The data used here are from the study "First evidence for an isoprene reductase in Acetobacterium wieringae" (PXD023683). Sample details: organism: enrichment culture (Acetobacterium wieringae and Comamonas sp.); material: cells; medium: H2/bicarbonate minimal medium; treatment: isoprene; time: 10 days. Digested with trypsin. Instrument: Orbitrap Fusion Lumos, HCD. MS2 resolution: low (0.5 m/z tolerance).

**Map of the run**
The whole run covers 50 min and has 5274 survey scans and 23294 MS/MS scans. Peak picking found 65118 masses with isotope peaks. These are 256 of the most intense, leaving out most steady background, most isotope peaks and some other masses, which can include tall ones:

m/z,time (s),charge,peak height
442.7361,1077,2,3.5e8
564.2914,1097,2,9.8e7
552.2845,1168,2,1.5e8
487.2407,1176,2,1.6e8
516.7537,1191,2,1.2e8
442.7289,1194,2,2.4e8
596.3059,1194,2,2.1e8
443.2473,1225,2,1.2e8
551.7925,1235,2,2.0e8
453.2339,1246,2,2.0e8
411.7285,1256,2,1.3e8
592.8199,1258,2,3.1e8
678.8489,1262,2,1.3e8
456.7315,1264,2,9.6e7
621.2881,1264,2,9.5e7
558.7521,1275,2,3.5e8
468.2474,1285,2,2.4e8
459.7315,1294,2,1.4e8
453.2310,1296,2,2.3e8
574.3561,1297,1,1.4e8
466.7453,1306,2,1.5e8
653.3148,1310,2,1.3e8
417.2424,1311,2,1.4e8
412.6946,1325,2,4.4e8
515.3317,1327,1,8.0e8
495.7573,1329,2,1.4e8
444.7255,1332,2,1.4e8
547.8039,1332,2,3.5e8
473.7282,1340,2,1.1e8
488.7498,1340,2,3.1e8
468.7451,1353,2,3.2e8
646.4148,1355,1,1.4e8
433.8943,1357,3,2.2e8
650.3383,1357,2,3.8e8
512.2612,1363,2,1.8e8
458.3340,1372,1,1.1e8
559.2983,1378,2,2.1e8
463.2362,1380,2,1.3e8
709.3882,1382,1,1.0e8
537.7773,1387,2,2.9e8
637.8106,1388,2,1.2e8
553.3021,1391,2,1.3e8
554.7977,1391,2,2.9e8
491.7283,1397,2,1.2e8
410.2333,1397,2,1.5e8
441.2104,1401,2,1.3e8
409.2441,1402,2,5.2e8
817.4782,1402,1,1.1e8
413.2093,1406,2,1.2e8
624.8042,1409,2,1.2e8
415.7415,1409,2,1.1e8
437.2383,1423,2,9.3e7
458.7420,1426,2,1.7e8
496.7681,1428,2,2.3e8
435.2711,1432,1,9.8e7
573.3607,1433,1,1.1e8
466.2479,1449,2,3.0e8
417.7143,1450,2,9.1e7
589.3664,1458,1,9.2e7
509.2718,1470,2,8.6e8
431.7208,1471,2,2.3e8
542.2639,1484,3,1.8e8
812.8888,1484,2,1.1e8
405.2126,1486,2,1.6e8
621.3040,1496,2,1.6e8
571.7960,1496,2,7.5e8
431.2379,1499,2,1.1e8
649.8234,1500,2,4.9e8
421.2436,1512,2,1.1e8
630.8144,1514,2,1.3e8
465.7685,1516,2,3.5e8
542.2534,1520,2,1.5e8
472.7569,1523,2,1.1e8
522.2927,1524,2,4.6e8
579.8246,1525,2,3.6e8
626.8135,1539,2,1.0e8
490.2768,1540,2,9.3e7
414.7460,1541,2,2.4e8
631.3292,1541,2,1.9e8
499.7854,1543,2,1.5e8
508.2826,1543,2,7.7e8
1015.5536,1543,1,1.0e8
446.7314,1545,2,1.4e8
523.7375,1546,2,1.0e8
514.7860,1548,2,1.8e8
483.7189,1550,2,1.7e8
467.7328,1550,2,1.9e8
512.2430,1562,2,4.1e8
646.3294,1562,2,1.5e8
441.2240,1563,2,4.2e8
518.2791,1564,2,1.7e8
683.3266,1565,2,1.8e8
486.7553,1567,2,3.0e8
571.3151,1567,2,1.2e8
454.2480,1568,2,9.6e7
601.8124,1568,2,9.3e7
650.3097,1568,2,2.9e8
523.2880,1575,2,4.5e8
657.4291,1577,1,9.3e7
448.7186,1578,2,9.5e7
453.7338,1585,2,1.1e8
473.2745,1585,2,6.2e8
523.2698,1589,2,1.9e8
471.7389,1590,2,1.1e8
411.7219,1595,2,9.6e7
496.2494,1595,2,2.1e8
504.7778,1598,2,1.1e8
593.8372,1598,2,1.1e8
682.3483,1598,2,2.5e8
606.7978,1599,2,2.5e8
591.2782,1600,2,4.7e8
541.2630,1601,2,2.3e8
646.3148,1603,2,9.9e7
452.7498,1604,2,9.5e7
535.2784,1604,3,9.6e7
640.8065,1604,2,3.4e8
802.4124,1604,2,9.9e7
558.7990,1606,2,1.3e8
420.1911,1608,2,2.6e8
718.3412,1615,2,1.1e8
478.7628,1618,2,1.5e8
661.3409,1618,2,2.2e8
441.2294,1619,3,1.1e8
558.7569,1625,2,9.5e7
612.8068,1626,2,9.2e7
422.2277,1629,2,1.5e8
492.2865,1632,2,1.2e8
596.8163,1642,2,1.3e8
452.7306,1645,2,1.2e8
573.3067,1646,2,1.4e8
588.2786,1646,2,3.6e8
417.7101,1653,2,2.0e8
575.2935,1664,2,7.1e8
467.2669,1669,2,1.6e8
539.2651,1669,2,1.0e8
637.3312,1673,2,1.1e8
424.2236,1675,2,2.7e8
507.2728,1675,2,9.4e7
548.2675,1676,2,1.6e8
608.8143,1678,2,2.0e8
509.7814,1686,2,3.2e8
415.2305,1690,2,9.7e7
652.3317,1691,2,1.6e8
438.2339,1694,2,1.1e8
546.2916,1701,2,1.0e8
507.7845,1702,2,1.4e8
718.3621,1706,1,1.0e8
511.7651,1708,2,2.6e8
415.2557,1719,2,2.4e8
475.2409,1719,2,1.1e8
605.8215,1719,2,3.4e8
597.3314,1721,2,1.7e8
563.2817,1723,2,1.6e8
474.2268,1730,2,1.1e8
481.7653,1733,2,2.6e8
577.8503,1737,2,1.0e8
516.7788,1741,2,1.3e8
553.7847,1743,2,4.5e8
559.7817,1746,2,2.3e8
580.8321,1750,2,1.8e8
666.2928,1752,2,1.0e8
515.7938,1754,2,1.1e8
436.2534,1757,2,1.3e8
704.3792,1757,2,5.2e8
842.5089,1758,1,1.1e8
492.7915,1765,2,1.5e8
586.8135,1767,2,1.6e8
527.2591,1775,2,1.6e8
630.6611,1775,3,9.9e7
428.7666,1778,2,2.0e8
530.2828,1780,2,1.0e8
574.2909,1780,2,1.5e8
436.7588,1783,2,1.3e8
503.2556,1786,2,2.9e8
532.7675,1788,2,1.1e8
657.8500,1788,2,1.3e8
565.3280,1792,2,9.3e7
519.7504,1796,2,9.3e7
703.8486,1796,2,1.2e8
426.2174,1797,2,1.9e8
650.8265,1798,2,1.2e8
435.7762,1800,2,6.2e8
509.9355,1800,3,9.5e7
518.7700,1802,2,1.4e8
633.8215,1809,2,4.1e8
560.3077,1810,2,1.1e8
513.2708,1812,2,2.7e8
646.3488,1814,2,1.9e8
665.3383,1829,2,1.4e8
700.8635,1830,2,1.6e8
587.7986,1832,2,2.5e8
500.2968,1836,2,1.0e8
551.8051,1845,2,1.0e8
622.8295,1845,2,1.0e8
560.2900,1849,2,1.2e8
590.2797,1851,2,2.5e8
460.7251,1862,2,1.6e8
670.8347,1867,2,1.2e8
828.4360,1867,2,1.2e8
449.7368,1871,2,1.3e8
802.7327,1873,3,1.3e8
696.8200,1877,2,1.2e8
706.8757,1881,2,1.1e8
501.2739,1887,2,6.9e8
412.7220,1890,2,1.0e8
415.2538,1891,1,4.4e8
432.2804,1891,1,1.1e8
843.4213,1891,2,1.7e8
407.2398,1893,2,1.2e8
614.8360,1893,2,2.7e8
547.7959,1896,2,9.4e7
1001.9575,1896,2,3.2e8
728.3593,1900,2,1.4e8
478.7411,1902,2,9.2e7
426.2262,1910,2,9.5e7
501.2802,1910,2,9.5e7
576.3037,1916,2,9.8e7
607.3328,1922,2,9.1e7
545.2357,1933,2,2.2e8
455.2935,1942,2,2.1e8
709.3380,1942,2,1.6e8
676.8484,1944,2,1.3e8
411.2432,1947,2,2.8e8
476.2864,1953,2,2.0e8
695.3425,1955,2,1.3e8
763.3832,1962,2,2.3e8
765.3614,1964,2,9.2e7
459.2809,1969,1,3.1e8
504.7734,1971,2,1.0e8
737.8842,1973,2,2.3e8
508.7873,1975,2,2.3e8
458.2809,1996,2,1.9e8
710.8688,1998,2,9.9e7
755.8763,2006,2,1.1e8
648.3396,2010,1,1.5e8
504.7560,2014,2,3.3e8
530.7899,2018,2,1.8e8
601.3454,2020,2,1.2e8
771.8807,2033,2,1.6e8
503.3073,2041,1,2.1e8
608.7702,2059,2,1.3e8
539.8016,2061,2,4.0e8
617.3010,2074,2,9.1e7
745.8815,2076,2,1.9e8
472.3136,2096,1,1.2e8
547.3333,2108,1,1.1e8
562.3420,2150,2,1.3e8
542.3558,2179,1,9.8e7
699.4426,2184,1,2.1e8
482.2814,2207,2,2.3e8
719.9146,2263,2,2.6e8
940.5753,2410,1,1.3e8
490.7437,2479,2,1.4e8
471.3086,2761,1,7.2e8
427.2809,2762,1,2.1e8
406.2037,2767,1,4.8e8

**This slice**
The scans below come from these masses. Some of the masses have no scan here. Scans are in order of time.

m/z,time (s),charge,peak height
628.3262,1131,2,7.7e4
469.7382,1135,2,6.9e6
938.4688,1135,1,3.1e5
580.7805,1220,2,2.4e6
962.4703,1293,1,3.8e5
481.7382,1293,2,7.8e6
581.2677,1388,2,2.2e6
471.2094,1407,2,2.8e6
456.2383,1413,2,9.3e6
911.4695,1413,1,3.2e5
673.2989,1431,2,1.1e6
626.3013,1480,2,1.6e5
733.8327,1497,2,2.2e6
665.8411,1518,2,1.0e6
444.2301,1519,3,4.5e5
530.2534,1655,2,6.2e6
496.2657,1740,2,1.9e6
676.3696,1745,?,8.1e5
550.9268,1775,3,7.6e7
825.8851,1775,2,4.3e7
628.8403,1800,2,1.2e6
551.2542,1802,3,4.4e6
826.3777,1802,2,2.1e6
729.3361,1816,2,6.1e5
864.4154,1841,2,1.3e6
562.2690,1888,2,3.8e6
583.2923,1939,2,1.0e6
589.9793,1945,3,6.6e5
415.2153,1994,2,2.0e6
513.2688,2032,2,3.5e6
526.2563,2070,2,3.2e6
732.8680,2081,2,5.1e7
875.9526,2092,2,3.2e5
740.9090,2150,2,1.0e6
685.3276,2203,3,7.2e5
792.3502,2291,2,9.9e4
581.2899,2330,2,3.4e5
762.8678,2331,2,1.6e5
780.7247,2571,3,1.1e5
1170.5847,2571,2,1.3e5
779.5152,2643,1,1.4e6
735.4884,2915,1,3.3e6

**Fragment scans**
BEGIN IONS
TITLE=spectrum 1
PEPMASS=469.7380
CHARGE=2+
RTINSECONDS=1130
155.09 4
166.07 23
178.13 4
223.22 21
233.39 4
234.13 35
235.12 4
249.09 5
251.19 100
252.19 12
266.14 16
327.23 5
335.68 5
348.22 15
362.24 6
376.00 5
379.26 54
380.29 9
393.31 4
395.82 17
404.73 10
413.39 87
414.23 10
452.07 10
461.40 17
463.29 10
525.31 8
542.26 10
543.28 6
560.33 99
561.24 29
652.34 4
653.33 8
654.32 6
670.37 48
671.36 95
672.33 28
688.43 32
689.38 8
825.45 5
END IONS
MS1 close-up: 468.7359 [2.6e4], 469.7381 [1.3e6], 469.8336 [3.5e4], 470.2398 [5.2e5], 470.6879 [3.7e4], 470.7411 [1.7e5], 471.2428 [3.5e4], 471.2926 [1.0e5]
Interpretation: LHQPDNSK [99%]
Marked peaks: a2 223.22, y2 234.13, b2 251.19, y6-18^2 335.68, y3 348.22, b3-17 362.24, b3 379.26, b3 13C 380.29, y7^2 413.39, y4 463.29, y5-18 542.26, y5 560.33, y5 13C 561.24, y6-17 671.36, y6-17 13C 672.33, y6 688.43, y6 13C 689.38, y7 825.45

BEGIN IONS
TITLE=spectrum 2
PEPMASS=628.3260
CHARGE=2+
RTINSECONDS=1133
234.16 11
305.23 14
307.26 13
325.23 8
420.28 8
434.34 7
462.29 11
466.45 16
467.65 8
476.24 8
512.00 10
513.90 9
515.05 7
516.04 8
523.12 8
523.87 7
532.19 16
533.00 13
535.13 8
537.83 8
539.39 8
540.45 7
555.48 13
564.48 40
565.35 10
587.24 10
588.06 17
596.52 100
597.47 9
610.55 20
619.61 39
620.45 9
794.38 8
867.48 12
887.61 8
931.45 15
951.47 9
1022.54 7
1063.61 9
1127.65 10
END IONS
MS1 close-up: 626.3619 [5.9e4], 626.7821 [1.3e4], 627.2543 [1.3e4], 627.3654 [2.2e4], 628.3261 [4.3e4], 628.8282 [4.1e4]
Interpretation: KPVHQM[Oxidation]VDASK [99%]
Marked peaks: y2 234.16, y3 305.23, b3-18 307.26, b3 325.23, y4 420.28, a4 434.34, b4 462.29, y8^2 466.45, b8^2 476.24, b9^2 512.00, y9^2 516.04, b10^2 or y10-18^2 555.48, y10^2 564.48, precursor-18^2 619.61, y7 794.38, y8 931.45, b8 951.47, b9 1022.54, y10 1127.65

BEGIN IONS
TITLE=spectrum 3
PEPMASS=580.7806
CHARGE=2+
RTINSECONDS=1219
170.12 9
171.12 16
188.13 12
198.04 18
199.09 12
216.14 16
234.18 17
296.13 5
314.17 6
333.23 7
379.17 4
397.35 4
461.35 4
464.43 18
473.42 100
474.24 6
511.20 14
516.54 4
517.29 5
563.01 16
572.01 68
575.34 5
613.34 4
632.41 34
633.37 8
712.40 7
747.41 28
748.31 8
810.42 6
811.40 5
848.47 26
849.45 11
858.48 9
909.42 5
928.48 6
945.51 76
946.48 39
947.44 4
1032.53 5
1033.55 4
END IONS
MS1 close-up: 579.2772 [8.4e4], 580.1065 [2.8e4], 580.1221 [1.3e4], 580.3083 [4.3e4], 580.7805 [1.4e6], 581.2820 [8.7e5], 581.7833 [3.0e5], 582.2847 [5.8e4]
Interpretation: QSPTDGNQVSK [99%]
Marked peaks: a2 188.13, b2-18 198.04, b2 216.14, y2 234.18, b3-17 296.13, y3 333.23, b4-17 397.35, y4 461.35, y9-18^2 464.43, y9^2 473.42, b5-18 511.20, precursor-18^2 572.01, y5 575.34, y6 632.41, y6 13C 633.37, y7 747.41, y7 13C 748.31, b8-18 810.42, y8 848.47, y8 13C 849.45, b9-18 909.42, y9-17 928.48, y9 945.51, y9 13C 946.48, y10 1032.53, y10 13C 1033.55

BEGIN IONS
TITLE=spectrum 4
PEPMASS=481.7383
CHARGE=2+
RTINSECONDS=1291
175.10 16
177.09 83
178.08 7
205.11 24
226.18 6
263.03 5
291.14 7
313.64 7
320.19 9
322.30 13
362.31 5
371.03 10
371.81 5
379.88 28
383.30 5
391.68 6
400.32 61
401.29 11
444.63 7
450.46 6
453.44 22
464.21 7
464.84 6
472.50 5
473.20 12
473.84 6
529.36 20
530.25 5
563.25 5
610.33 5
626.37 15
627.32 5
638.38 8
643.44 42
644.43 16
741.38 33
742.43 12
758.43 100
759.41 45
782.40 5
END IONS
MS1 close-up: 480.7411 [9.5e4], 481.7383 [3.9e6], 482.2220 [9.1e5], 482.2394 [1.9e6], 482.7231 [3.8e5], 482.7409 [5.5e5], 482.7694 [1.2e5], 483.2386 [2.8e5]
Interpretation: GFDNEPKR [99%]
Marked peaks: y1 175.10, a2 177.09, b2 205.11, b3 320.19, y5^2 322.30, y6^2 379.88, y3-17 383.30, y3 400.32, y3 13C 401.29, y7^2 453.44, y4 529.36, y4 13C 530.25, b5 563.25, y5-17 626.37, y5-17 13C 627.32, y5 643.44, y5 13C 644.43, y6-17 741.38, y6-17 13C 742.43, y6 758.43, y6 13C 759.41

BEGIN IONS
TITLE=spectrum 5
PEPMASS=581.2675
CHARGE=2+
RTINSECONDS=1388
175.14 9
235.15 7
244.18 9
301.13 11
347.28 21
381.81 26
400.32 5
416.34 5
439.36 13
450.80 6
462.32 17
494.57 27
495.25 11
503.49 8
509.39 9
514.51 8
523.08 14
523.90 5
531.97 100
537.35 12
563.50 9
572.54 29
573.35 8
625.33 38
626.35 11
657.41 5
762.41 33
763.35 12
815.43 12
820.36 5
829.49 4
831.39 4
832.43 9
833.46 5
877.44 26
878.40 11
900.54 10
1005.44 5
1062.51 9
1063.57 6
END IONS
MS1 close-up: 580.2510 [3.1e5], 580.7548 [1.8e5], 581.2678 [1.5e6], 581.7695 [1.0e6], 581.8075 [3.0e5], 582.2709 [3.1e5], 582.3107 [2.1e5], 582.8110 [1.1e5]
Interpretation: VGQDHYDTAR [99%]
Marked peaks: y1 175.14, y3 347.28, y6^2 381.81, b4 400.32, y7^2 439.36, y4 462.32, y8^2 503.49, y9^2 531.97, b5 537.35, precursor-18^2 572.54, y5 625.33, y5 13C 626.35, y6 762.41, y6 13C 763.35, b7 815.43, y7 877.44, y7 13C 878.40, y8 1005.44, y9 1062.51, y9 13C 1063.57

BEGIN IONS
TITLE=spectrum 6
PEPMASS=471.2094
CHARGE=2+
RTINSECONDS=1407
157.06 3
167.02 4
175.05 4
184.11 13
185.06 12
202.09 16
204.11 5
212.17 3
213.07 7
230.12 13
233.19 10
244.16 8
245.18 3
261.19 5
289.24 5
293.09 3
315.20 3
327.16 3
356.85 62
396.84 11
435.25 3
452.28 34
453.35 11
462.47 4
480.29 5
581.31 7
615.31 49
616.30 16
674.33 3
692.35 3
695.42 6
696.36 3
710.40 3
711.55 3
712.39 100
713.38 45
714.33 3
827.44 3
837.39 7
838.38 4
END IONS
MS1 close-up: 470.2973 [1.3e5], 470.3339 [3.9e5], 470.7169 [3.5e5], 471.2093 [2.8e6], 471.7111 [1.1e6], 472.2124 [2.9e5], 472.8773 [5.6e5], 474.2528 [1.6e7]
Interpretation: NDPYYNR [99%]
Marked peaks: y1-18 157.06, y1 175.05, a2 202.09, b2-18 212.17, b2-17 213.07, b2 230.12, y2 289.24, b3 327.16, y5^2 356.85, y3-17 435.25, y3 452.28, y3 13C 453.35, y4 615.31, y4 13C 616.30, y5-17 695.42, y5-17 13C 696.36, y5 712.39, y5 13C 713.38, y6 827.44

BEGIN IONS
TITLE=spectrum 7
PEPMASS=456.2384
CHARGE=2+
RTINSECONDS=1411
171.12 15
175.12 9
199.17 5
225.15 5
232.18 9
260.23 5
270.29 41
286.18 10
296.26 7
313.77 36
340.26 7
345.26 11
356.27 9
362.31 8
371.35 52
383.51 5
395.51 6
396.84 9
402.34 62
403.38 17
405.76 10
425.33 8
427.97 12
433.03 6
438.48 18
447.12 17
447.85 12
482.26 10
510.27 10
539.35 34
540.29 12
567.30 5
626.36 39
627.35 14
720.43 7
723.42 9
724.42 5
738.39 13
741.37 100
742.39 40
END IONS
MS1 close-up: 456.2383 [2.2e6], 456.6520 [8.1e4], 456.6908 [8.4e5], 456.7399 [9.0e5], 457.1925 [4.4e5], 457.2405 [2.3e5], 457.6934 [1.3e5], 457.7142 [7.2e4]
Interpretation: GIDSHGIGR [99%]
Marked peaks: b2 171.12, y1 175.12, y2 232.18, y5^2 270.29, b3 286.18, y6^2 313.77, y3 345.26, y7-18^2 362.31, y7^2 371.35, y4 402.34, y4 13C 403.38, y8^2 427.97, precursor-18^2 447.12, a5 482.26, b5 510.27, y5 539.35, y5 13C 540.29, b6 567.30, y6 626.36, y6 13C 627.35, y7-18 723.42, y7 741.37, y7 13C 742.39

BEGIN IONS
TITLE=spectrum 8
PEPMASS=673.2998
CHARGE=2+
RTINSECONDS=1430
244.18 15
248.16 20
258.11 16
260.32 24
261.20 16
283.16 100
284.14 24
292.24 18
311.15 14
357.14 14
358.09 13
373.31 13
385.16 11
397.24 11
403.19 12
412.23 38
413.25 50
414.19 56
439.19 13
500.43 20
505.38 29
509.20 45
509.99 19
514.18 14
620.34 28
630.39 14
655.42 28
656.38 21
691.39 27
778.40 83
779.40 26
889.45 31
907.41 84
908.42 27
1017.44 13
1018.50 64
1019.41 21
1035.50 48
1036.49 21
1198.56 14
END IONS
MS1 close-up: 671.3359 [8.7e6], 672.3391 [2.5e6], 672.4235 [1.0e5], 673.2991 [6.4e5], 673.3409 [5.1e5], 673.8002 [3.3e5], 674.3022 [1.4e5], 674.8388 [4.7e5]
Interpretation: FYQESADEQTK [99%]
Marked peaks: y2 248.16, a2 283.16, b2 311.15, b3 439.19, y4 505.38, y5 620.34, b5 655.42, y6 691.39, y7 778.40, y7 13C 779.40, y8 907.41, y8 13C 908.42, y9-18 1017.44, y9-17 1018.50, y9-17 13C 1019.41, y9 1035.50, y9 13C 1036.49, y10 1198.56

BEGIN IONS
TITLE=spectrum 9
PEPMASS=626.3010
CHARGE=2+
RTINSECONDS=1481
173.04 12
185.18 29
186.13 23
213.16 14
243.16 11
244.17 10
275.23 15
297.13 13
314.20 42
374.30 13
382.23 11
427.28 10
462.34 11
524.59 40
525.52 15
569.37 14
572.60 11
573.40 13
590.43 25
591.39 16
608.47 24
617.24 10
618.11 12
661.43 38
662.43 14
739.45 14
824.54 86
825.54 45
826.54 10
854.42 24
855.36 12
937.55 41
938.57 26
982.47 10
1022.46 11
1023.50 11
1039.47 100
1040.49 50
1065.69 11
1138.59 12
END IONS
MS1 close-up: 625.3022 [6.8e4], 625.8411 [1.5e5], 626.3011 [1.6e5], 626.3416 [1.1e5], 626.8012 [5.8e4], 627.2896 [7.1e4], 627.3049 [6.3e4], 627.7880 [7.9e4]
Interpretation: not identified

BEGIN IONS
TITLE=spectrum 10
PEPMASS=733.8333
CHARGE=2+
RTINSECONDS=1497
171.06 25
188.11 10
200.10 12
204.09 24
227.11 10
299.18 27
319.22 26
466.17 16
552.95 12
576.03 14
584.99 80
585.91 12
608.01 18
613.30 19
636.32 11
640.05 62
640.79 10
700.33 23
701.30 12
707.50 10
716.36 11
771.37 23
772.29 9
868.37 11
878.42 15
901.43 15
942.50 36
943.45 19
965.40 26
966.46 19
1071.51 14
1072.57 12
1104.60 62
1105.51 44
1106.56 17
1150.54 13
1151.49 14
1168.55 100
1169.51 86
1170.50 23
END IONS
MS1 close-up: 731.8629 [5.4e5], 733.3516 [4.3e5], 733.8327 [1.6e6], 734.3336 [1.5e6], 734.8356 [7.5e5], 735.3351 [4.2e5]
Interpretation: VAQPEGNASFM[Oxidation]N[Deamidated]GK [98%]
Marked peaks: b2 171.06, y2 204.09, b3 299.18, y3 319.22, y4 466.17, y11^2 584.99, y5 613.30, y12-18^2 640.05, y6 700.33, y6 13C 701.30, y7 771.37, y7 13C 772.29, y8-17 868.37, y9 942.50, y9 13C 943.45, y10 1071.51, y10 13C 1072.57, y11-18 1150.54, y11-17 1151.49, y11 1168.55, y11 13C 1169.51

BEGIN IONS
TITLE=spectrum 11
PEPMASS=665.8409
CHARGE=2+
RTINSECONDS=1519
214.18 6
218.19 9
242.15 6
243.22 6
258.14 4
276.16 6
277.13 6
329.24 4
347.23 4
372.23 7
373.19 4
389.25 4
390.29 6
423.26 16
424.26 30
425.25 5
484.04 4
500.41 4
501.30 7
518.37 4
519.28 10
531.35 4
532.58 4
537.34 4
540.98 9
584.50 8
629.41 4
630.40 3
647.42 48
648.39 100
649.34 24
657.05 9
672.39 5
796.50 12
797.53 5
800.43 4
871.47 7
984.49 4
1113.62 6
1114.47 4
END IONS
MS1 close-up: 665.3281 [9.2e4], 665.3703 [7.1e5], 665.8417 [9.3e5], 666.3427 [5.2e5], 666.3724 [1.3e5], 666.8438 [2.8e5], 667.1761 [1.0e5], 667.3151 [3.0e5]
Interpretation: YSNGLHQAIEAK [99%]
Marked peaks: y2 218.19, y3-18 329.24, b5-17 518.37, y5 531.35, y10^2 540.98, precursor-18^2 657.05, b6 672.39, y7 796.50, y7 13C 797.53, b7 800.43, b8 871.47, b9 984.49, b10 1113.62, b10 13C 1114.47

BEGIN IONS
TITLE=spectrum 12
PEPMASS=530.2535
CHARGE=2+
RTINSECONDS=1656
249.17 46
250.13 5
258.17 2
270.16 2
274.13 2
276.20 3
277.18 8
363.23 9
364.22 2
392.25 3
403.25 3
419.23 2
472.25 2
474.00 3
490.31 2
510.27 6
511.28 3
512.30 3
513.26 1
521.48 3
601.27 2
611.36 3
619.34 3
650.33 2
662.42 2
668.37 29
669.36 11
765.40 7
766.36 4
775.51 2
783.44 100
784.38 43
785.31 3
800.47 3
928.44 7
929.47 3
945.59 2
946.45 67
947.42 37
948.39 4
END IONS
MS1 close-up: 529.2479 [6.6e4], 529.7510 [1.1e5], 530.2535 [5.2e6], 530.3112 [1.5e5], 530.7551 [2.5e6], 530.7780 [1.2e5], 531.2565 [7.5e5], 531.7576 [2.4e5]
Interpretation: IYDGTFSEK [99%]
Marked peaks: a2 249.17, y2-18 258.17, y2 276.20, b2 277.18, y3 363.23, b3 392.25, y8^2 474.00, y4 510.27, y4 13C 511.28, precursor-18^2 521.48, y5 611.36, y6-18 650.33, y6 668.37, y6 13C 669.36, y7-18 765.40, y7 783.44, y8-18 928.44, y8 946.45, y8 13C 947.42

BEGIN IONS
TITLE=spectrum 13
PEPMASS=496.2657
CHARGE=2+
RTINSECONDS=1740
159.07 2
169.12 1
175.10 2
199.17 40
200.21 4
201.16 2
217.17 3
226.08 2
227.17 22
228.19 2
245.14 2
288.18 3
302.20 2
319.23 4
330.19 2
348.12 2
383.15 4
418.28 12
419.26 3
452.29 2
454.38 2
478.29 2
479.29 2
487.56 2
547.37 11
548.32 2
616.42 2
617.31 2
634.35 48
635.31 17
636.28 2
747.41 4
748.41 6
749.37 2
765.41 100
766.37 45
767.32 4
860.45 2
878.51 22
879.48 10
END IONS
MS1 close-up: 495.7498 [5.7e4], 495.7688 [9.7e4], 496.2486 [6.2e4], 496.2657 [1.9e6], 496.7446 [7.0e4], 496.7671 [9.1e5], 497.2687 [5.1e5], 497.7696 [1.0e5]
Interpretation: ILMSEVSGR [99%]
Marked peaks: a2 199.17, b2 227.17, y3 319.23, y7^2 383.15, y4 418.28, y4 13C 419.26, y5 547.37, y5 13C 548.32, y6-18 616.42, y6-17 617.31, y6 634.35, y6 13C 635.31, y7-18 747.41, y7-17 748.41, y7-17 13C 749.37, y7 765.41, y7 13C 766.37, y8-18 860.45, y8 878.51, y8 13C 879.48

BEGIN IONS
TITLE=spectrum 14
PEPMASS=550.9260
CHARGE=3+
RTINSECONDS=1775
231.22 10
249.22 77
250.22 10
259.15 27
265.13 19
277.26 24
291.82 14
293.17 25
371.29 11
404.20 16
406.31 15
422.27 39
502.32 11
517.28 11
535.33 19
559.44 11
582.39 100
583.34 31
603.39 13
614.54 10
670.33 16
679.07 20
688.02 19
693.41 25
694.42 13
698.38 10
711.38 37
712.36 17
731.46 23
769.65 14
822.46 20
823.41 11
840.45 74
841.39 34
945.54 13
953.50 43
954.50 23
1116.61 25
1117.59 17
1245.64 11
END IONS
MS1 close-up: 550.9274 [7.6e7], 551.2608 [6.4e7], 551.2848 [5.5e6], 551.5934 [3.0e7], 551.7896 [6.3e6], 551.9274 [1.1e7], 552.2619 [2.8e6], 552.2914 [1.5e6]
Interpretation: LYEEYLEEPNSHK [99%]
Marked peaks: a2 249.22, b2 277.26, y5^2 291.82, y3 371.29, b3 406.31, b4-18 517.28, b4 535.33, y5 582.39, y5 13C 583.34, y10-18^2 614.54, y11-18^2 679.07, y11^2 688.02, y6-18 693.41, y6-18 13C 694.42, b5 698.38, y6 711.38, y6 13C 712.36, y12^2 769.65, y7-18 822.46, y7-18 13C 823.41, y7 840.45, y7 13C 841.39, y8 953.50, y8 13C 954.50, y9 1116.61, y9 13C 1117.59, y10 1245.64

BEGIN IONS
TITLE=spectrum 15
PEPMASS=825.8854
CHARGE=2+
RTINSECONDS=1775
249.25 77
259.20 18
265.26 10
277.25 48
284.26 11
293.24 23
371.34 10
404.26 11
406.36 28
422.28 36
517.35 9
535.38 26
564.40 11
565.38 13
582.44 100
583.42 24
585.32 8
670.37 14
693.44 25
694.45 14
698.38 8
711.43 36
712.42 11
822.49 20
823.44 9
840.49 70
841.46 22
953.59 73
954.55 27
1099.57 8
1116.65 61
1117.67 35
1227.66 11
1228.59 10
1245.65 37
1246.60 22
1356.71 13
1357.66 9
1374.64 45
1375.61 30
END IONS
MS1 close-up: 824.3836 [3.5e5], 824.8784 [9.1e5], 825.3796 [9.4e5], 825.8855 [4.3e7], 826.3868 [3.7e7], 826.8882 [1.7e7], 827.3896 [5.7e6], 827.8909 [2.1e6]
The same neutral mass as scan 14, in a different charge state and at about the same time. Shared peaks include scan 14's b5, y3, y5, y6, y7, y8, y9 and y10.
Interpretation: LYEEYLEEPNSHK [99%]
Marked peaks: a2 249.25, b2-18 259.20, b2 277.25, y2 284.26, y3 371.34, b3 406.36, b4-18 517.35, b4 535.38, y5-18 564.40, y5-17 565.38, y5 582.44, y5 13C 583.42, a5 670.37, y6-18 693.44, b5 698.38, y6 711.43, y6 13C 712.42, y7-18 822.49, y7 840.49, y7 13C 841.46, y8 953.59, y8 13C 954.55, y9-17 1099.57, y9 1116.65, y9 13C 1117.67, y10-18 1227.66, y10-18 13C 1228.59, y10 1245.65, y10 13C 1246.60, y11-18 1356.71, y11 1374.64, y11 13C 1375.61

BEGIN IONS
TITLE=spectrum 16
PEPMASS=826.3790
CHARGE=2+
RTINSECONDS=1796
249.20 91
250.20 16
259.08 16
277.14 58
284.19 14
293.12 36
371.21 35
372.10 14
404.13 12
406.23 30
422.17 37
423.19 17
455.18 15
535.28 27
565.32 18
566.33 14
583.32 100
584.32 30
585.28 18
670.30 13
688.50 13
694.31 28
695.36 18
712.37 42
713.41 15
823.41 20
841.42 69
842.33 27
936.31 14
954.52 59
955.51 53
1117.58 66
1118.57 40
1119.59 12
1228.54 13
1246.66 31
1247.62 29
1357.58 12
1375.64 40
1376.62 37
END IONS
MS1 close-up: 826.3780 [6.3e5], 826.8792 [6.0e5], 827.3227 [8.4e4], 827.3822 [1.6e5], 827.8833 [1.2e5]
Relative to scan 15, this peptide measures about 0.99 Da heavier. The peaks in common include scan 15's b2, b3, b4, y2 and y3.
Interpretation: LYEEYLEEPN[Deamidated]SHK [95%]
Marked peaks: a2 249.20, b2-18 259.08, b2 277.14, y2 284.19, y3 371.21, b3 406.23, b4 535.28, y5-18 565.32, y5 583.32, y5 13C 584.32, a5 670.30, y11^2 688.50, y6-18 694.31, y6 712.37, y6 13C 713.41, y7-18 823.41, y7 841.42, y7 13C 842.33, y8 954.52, y9 1117.58, y9 13C 1118.57, y10-18 1228.54, y10 1246.66, y10 13C 1247.62, y11-18 1357.58, y11 1375.64, y11 13C 1376.62

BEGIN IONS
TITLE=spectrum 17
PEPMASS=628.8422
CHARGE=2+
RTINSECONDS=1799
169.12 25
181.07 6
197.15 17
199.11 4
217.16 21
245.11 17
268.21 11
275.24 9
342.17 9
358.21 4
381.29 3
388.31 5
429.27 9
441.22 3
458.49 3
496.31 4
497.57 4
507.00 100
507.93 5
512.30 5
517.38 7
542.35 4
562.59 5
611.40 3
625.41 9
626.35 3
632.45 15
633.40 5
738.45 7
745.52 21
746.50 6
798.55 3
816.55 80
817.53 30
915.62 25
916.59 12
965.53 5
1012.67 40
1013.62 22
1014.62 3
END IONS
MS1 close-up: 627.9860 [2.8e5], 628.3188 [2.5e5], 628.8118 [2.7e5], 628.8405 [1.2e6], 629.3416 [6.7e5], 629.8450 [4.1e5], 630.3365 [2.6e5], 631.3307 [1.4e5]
Interpretation: DEPVAIDEIKK [99%]
Marked peaks: a2 217.16, b2 245.11, y2 275.24, b3 342.17, y3 388.31, b4 441.22, y8^2 458.49, y9^2 507.00, b5 512.30, y4 517.38, b6 625.41, b6 13C 626.35, y5 632.45, y5 13C 633.40, y6 745.52, y6 13C 746.50, y7-18 798.55, y7 816.55, y7 13C 817.53, y8 915.62, y8 13C 916.59, b9-17 965.53, y9 1012.67, y9 13C 1013.62

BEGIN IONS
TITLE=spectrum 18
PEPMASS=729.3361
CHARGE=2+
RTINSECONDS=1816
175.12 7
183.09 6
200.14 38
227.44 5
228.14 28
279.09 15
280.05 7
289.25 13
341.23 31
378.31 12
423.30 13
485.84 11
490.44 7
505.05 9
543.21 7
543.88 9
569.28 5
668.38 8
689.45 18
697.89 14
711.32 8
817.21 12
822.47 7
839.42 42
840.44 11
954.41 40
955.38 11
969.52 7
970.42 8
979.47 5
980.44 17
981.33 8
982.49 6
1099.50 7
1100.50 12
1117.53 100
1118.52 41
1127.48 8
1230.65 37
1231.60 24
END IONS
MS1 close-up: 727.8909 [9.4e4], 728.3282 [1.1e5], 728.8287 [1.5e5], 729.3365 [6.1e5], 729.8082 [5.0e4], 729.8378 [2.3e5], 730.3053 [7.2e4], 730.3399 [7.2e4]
Interpretation: NLIYDGNYTDNR [99%]
Marked peaks: y1 175.12, a2 200.14, b2 228.14, y2 289.25, b3 341.23, y5 668.38, y7-17 822.47, y7 839.42, y7 13C 840.44, y8 954.41, y8 13C 955.38, y9-18 1099.50, y9-17 1100.50, y9 1117.53, y9 13C 1118.52, y10 1230.65, y10 13C 1231.60

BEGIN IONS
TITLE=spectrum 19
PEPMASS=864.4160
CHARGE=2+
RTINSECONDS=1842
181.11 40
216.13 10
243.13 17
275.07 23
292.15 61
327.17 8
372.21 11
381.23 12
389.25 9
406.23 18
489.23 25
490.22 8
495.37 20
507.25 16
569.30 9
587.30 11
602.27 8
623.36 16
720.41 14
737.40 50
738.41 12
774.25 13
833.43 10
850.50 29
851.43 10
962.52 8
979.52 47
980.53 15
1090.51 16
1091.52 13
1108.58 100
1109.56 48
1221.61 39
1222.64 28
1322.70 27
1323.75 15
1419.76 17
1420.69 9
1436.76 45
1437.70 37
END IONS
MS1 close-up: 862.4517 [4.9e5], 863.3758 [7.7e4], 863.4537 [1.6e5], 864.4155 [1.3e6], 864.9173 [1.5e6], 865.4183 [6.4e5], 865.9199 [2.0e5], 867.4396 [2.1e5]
Interpretation: YQNTIEEINQNYAK [99%]
Marked peaks: b2-17 275.07, b2 292.15, y3 381.23, b3-17 389.25, b3 406.23, b4-18 489.23, y4 495.37, b4 507.25, b5-18 602.27, y5 623.36, y6-17 720.41, y6 737.40, y6 13C 738.41, y7-17 833.43, y7 850.50, y7 13C 851.43, y8-17 962.52, y8 979.52, y8 13C 980.53, y9-18 1090.51, y9 1108.58, y9 13C 1109.56, y10 1221.61, y10 13C 1222.64, y11 1322.70, y11 13C 1323.75, y12-17 1419.76, y12-17 13C 1420.69, y12 1436.76, y12 13C 1437.70

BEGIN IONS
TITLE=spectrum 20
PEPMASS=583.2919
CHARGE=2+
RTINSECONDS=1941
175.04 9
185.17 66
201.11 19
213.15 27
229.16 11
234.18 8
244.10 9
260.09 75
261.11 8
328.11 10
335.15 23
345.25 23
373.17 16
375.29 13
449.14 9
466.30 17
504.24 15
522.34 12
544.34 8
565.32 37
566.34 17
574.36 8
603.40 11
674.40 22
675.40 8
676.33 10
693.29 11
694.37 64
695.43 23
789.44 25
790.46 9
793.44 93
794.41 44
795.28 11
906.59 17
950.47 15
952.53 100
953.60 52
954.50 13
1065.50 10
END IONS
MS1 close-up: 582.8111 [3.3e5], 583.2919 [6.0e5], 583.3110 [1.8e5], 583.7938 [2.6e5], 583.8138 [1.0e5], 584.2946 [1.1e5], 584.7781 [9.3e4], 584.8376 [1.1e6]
Interpretation: SGDIVEVMTSK [99%]
Marked peaks: y2 234.18, b3 260.09, y3 335.15, a4 345.25, b4 373.17, y4-17 449.14, y4 466.30, y5 565.32, y5 13C 566.34, precursor-18^2 574.36, y6-18 676.33, y6 694.37, y6 13C 695.43, y7 793.44, y7 13C 794.41, y8 906.59

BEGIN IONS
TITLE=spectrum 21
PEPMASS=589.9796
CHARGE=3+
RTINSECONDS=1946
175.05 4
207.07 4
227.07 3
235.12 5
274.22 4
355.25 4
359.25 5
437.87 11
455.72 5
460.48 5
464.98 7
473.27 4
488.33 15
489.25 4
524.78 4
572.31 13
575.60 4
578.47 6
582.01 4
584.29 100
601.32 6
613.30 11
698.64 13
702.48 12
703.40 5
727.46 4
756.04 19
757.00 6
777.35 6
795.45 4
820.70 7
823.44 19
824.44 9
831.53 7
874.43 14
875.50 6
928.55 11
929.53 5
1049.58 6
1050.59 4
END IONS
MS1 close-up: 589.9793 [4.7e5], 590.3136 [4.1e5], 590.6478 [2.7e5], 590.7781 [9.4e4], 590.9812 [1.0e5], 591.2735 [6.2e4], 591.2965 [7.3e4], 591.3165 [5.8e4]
Interpretation: QEDTRPLPETIEAIR [99%]
Marked peaks: y1 175.05, y3 359.25, y8^2 464.98, y4 488.33, y4 13C 489.25, b9-18^2 524.78, y5 601.32, b5-17 613.30, y12^2 698.64, y6 702.48, y6 13C 703.40, b6 727.46, y13^2 756.04, y14^2 820.70, b7-17 823.44, b7-17 13C 824.44, y7 831.53, y8 928.55, y8 13C 929.53

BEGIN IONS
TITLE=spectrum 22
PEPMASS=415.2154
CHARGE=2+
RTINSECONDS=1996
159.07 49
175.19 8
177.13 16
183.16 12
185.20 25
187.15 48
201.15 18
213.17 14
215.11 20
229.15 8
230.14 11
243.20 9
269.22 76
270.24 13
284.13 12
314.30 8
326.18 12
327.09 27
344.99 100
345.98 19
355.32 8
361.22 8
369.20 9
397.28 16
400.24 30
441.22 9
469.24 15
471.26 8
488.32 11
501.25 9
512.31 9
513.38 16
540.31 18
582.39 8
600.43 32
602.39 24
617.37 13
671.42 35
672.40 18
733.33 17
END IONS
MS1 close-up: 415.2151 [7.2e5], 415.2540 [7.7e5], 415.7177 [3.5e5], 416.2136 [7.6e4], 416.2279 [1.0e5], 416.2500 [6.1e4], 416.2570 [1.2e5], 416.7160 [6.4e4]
Interpretation: SAASIMHL [99%]
Marked peaks: b2 159.07, b3 230.14, y2 269.22, y3 400.24, y4 513.38, y5-18 582.39, y5 600.43, y6 671.42, y6 13C 672.40

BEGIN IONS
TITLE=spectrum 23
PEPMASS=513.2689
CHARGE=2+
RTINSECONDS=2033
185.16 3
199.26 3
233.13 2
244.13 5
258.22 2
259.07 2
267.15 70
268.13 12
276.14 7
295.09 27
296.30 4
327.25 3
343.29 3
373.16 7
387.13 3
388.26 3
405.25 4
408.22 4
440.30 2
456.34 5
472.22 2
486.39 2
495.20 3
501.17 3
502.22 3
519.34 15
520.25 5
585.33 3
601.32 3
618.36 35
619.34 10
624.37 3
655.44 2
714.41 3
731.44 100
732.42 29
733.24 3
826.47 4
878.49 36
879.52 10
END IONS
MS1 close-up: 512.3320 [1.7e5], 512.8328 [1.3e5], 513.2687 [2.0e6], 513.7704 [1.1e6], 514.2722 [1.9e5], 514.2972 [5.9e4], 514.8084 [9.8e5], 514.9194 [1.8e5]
Interpretation: FFLVNEEK [99%]
Marked peaks: y2-18 258.22, a2 267.15, y2 276.14, b2 295.09, y3-18 387.13, y3 405.25, b3 408.22, y4 519.34, y4 13C 520.25, y5-17 601.32, y5 618.36, y5 13C 619.34, y6-17 714.41, y6 731.44, y7 878.49

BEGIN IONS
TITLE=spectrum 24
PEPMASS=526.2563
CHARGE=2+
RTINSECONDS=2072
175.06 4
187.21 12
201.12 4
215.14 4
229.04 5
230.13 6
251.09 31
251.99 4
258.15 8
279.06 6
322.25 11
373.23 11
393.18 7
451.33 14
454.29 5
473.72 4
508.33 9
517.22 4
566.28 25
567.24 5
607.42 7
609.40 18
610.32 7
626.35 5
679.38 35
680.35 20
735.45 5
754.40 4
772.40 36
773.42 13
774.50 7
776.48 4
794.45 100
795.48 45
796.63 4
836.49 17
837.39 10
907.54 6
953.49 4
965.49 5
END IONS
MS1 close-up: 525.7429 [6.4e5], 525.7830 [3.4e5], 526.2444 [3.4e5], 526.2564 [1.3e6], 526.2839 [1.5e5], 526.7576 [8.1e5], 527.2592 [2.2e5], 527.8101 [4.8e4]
Interpretation: SGIDLDEFR [99%]
Marked peaks: y1 175.06, a3 230.13, b3 258.15, y2 322.25, b4 373.23, y3 451.33, y7^2 454.29, precursor-18^2 517.22, y4 566.28, y4 13C 567.24, y5 679.38, y5 13C 680.35, y6-18 776.48, y6 794.45, y6 13C 795.48, y7 907.54

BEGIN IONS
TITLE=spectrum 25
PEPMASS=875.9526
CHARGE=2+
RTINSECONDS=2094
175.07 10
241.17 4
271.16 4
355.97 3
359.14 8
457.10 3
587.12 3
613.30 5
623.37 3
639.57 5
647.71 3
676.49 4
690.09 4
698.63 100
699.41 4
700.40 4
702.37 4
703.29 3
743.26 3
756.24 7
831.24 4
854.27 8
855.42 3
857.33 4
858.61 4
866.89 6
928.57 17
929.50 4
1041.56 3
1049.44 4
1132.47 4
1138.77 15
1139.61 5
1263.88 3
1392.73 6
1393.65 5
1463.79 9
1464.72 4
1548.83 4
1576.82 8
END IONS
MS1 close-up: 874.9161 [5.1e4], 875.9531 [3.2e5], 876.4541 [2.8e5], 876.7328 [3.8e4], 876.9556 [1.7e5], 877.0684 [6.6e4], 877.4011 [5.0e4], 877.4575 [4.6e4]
Against scan 21, this peptide measures about 17.03 Da lighter. The peaks in common include that scan's y1, y3, y6, y8 and y12^2.
Interpretation: [Gln->pyro-Glu]-QEDTRPLPETIEAIR [99%]
Marked peaks: y1 175.07, b2 241.17, y2-17 271.16, y3 359.14, b4 457.10, b5 613.30, y12^2 698.63, y6 702.37, precursor-18^2 866.89, y8 928.57, y8 13C 929.50, y9 1041.56, b9 1049.44, b10-18 1132.47, y10 1138.77, y10 13C 1139.61, b12 1392.73, b12 13C 1393.65, b13 1463.79, b13 13C 1464.72, a14 1548.83, b14 1576.82

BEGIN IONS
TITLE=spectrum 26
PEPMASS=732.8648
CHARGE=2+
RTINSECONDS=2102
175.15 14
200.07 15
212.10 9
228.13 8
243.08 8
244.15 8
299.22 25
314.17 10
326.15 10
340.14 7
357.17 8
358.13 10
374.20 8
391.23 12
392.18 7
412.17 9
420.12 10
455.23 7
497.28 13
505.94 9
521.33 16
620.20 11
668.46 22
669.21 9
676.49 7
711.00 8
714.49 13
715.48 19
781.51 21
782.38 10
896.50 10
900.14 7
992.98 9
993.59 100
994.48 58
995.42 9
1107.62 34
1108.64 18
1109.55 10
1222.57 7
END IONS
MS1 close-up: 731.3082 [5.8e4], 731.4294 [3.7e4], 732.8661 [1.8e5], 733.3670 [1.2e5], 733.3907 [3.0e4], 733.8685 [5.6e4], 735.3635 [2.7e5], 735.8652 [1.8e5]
Interpretation: GTAQNPDIFFQAR [99%]
Marked peaks: y1 175.15, b3-18 212.10, y2-18 228.13, b4-18 340.14, y3-17 357.17, b4 358.13, y3 374.20, y6^2 391.23, b5-17 455.23, y8^2 497.28, y4 521.33, y5 668.46, y6 781.51, y6 13C 782.38, y7 896.50, y8 993.59, y8 13C 994.48, y9 1107.62, y9 13C 1108.64

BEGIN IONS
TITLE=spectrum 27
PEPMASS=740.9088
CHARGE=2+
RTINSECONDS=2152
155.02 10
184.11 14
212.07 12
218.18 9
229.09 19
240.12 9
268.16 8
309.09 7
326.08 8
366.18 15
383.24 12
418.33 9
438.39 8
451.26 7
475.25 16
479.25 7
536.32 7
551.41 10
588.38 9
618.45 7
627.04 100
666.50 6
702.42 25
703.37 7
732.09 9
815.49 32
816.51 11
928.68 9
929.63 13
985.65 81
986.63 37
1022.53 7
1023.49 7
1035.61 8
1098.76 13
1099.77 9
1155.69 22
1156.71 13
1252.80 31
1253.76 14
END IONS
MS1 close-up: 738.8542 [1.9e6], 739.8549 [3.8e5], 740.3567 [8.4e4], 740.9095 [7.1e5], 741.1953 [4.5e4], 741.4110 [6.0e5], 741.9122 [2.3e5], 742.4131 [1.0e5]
Interpretation: NNPGIGLINIGAEAK [99%]
Marked peaks: b2-17 212.07, y2 218.18, b2 229.09, b3-17 309.09, b3 326.08, b4-17 366.18, b4 383.24, y4 418.33, y5 475.25, b5-17 479.25, b6-17 536.32, y6 588.38, y13^2 627.04, b7 666.50, y7 702.42, y7 13C 703.37, precursor-18^2 732.09, y8 815.49, y8 13C 816.51, y9 928.68, y10 985.65, y10 13C 986.63, a11 1035.61, y11 1098.76, y11 13C 1099.77, y12 1155.69, y12 13C 1156.71, y13 1252.80, y13 13C 1253.76

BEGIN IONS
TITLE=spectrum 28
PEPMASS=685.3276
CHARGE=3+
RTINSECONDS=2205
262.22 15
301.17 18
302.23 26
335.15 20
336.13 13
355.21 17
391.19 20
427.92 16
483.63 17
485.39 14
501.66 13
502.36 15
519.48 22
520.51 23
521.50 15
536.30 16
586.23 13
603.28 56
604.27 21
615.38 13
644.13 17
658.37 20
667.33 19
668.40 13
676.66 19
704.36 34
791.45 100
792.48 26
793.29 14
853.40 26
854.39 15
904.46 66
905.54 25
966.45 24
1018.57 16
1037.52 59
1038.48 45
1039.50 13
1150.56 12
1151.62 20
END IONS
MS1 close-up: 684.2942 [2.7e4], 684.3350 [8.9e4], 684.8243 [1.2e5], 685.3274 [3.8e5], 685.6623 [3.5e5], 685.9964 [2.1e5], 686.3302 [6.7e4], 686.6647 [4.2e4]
Interpretation: YEQDPYGLAIISTPDESR [99%]
Marked peaks: y2 262.22, y5^2 302.23, y3 391.19, b9^2 519.48, y5-17 586.23, y5 603.28, y5 13C 604.27, y6 704.36, y7 791.45, y7 13C 792.48, b7 853.40, b7 13C 854.39, y8 904.46, y8 13C 905.54, b8 966.45, b9 1037.52, b9 13C 1038.48, b10 1150.56

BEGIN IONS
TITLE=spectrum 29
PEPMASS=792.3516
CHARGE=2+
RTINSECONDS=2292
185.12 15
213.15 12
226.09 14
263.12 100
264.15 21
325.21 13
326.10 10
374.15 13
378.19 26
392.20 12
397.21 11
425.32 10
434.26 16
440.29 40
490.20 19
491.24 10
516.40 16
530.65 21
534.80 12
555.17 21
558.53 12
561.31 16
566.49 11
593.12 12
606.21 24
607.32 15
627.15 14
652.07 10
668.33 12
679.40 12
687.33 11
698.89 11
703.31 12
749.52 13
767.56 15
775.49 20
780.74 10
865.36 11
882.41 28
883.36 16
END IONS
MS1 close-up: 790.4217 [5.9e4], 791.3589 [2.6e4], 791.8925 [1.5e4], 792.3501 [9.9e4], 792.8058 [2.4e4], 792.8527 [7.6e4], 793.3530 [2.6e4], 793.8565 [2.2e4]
Interpretation: LYM[Oxidation]DEVDPQVDPF [80%]
Marked peaks: y2 263.12, y3 378.19, b5 668.33, b7 882.41, b7 13C 883.36

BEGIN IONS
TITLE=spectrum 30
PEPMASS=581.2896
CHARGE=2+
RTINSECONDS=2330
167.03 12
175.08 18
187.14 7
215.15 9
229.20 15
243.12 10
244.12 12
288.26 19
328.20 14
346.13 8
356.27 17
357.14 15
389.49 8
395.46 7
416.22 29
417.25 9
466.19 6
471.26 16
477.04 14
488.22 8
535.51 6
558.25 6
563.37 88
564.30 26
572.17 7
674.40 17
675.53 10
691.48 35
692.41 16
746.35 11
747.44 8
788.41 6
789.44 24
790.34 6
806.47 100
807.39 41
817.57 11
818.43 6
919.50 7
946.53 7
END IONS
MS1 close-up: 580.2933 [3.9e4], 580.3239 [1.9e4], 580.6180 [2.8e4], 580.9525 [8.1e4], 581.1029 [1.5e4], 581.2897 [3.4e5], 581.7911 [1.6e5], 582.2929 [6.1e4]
Interpretation: [Gln->pyro-Glu]-QMIDQFQLR [99%]
Marked peaks: y1 175.08, a2 215.15, b2 243.12, y2 288.26, a3 328.20, b3 356.27, y3 416.22, y3 13C 417.25, b4 471.26, y4 563.37, y4 13C 564.30, y5-17 674.40, y5 691.48, y5 13C 692.41, b6 746.35, y6-18 788.41, y6-17 789.44, y6-17 13C 790.34, y6 806.47, y6 13C 807.39, y7 919.50

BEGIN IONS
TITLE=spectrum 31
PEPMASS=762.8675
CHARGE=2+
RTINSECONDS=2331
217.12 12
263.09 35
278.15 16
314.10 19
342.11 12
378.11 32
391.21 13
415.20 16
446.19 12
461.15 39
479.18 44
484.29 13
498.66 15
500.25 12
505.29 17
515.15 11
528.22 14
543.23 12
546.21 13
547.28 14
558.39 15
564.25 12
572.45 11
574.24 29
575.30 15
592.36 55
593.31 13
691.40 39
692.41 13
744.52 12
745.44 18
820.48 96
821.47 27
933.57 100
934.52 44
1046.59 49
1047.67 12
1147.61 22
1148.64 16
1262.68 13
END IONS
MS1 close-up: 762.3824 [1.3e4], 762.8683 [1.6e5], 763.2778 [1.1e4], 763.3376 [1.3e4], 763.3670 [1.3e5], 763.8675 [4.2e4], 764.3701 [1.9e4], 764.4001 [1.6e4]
Interpretation: M[Oxidation]DDTLIEVSNLMK [99%]
Marked peaks: b2 263.09, y2 278.15, b3 378.11, y3 391.21, b4-18 461.15, b4 479.18, y4 505.29, a5 564.25, b5-18 574.24, y5 592.36, y5 13C 593.31, y6 691.40, y6 13C 692.41, y7 820.48, y7 13C 821.47, y8 933.57, y8 13C 934.52, y9 1046.59, y9 13C 1047.67, y10 1147.61, y10 13C 1148.64, y11 1262.68

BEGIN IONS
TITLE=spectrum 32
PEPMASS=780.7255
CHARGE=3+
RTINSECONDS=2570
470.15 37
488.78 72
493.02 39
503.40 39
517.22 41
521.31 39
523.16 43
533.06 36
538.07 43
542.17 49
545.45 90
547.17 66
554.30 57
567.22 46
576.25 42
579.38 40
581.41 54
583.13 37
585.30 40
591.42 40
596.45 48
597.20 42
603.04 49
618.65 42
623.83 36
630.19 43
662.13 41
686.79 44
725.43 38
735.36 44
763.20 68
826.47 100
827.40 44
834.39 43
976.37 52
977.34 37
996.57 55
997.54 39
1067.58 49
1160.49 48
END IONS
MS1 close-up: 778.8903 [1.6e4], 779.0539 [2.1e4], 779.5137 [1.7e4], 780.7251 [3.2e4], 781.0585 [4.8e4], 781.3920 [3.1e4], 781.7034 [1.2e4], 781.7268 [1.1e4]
Interpretation: IAPDLTDYEAALAAVTEANYTK [90%]
Marked peaks: y5 596.45, y13^2 662.13, y6 725.43, y7 826.47, y7 13C 827.40, y9 996.57, y9 13C 997.54, y10 1067.58

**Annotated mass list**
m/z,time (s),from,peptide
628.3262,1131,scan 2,KPVHQM[Oxidation]VDASK
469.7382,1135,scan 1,LHQPDNSK
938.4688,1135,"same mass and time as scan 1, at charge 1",LHQPDNSK
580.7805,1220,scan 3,QSPTDGNQVSK
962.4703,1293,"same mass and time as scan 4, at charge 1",GFDNEPKR
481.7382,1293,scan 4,GFDNEPKR
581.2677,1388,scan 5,VGQDHYDTAR
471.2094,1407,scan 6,NDPYYNR
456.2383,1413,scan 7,GIDSHGIGR
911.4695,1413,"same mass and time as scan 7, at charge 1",GIDSHGIGR
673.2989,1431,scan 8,FYQESADEQTK
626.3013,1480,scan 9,unassigned
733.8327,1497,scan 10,VAQPEGNASFM[Oxidation]N[Deamidated]GK
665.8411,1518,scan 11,YSNGLHQAIEAK
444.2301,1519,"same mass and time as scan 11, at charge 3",YSNGLHQAIEAK
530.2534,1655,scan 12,IYDGTFSEK
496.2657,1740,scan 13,ILMSEVSGR
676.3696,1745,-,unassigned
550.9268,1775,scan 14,LYEEYLEEPNSHK
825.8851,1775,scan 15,LYEEYLEEPNSHK
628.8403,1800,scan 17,DEPVAIDEIKK
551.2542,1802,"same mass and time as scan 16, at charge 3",LYEEYLEEPN[Deamidated]SHK
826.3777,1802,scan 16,LYEEYLEEPN[Deamidated]SHK
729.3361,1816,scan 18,NLIYDGNYTDNR
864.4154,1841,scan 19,YQNTIEEINQNYAK
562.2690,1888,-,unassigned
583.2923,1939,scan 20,SGDIVEVMTSK
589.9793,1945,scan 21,QEDTRPLPETIEAIR
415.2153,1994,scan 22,SAASIMHL
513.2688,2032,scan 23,FFLVNEEK
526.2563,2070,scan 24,SGIDLDEFR
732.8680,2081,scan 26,GTAQNPDIFFQAR
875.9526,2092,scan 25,[Gln->pyro-Glu]-QEDTRPLPETIEAIR
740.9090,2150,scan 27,NNPGIGLINIGAEAK
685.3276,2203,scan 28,YEQDPYGLAIISTPDESR
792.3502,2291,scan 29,LYM[Oxidation]DEVDPQVDPF (uncertain)
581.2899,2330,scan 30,[Gln->pyro-Glu]-QMIDQFQLR
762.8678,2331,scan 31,M[Oxidation]DDTLIEVSNLMK
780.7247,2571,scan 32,IAPDLTDYEAALAAVTEANYTK
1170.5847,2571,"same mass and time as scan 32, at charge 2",IAPDLTDYEAALAAVTEANYTK
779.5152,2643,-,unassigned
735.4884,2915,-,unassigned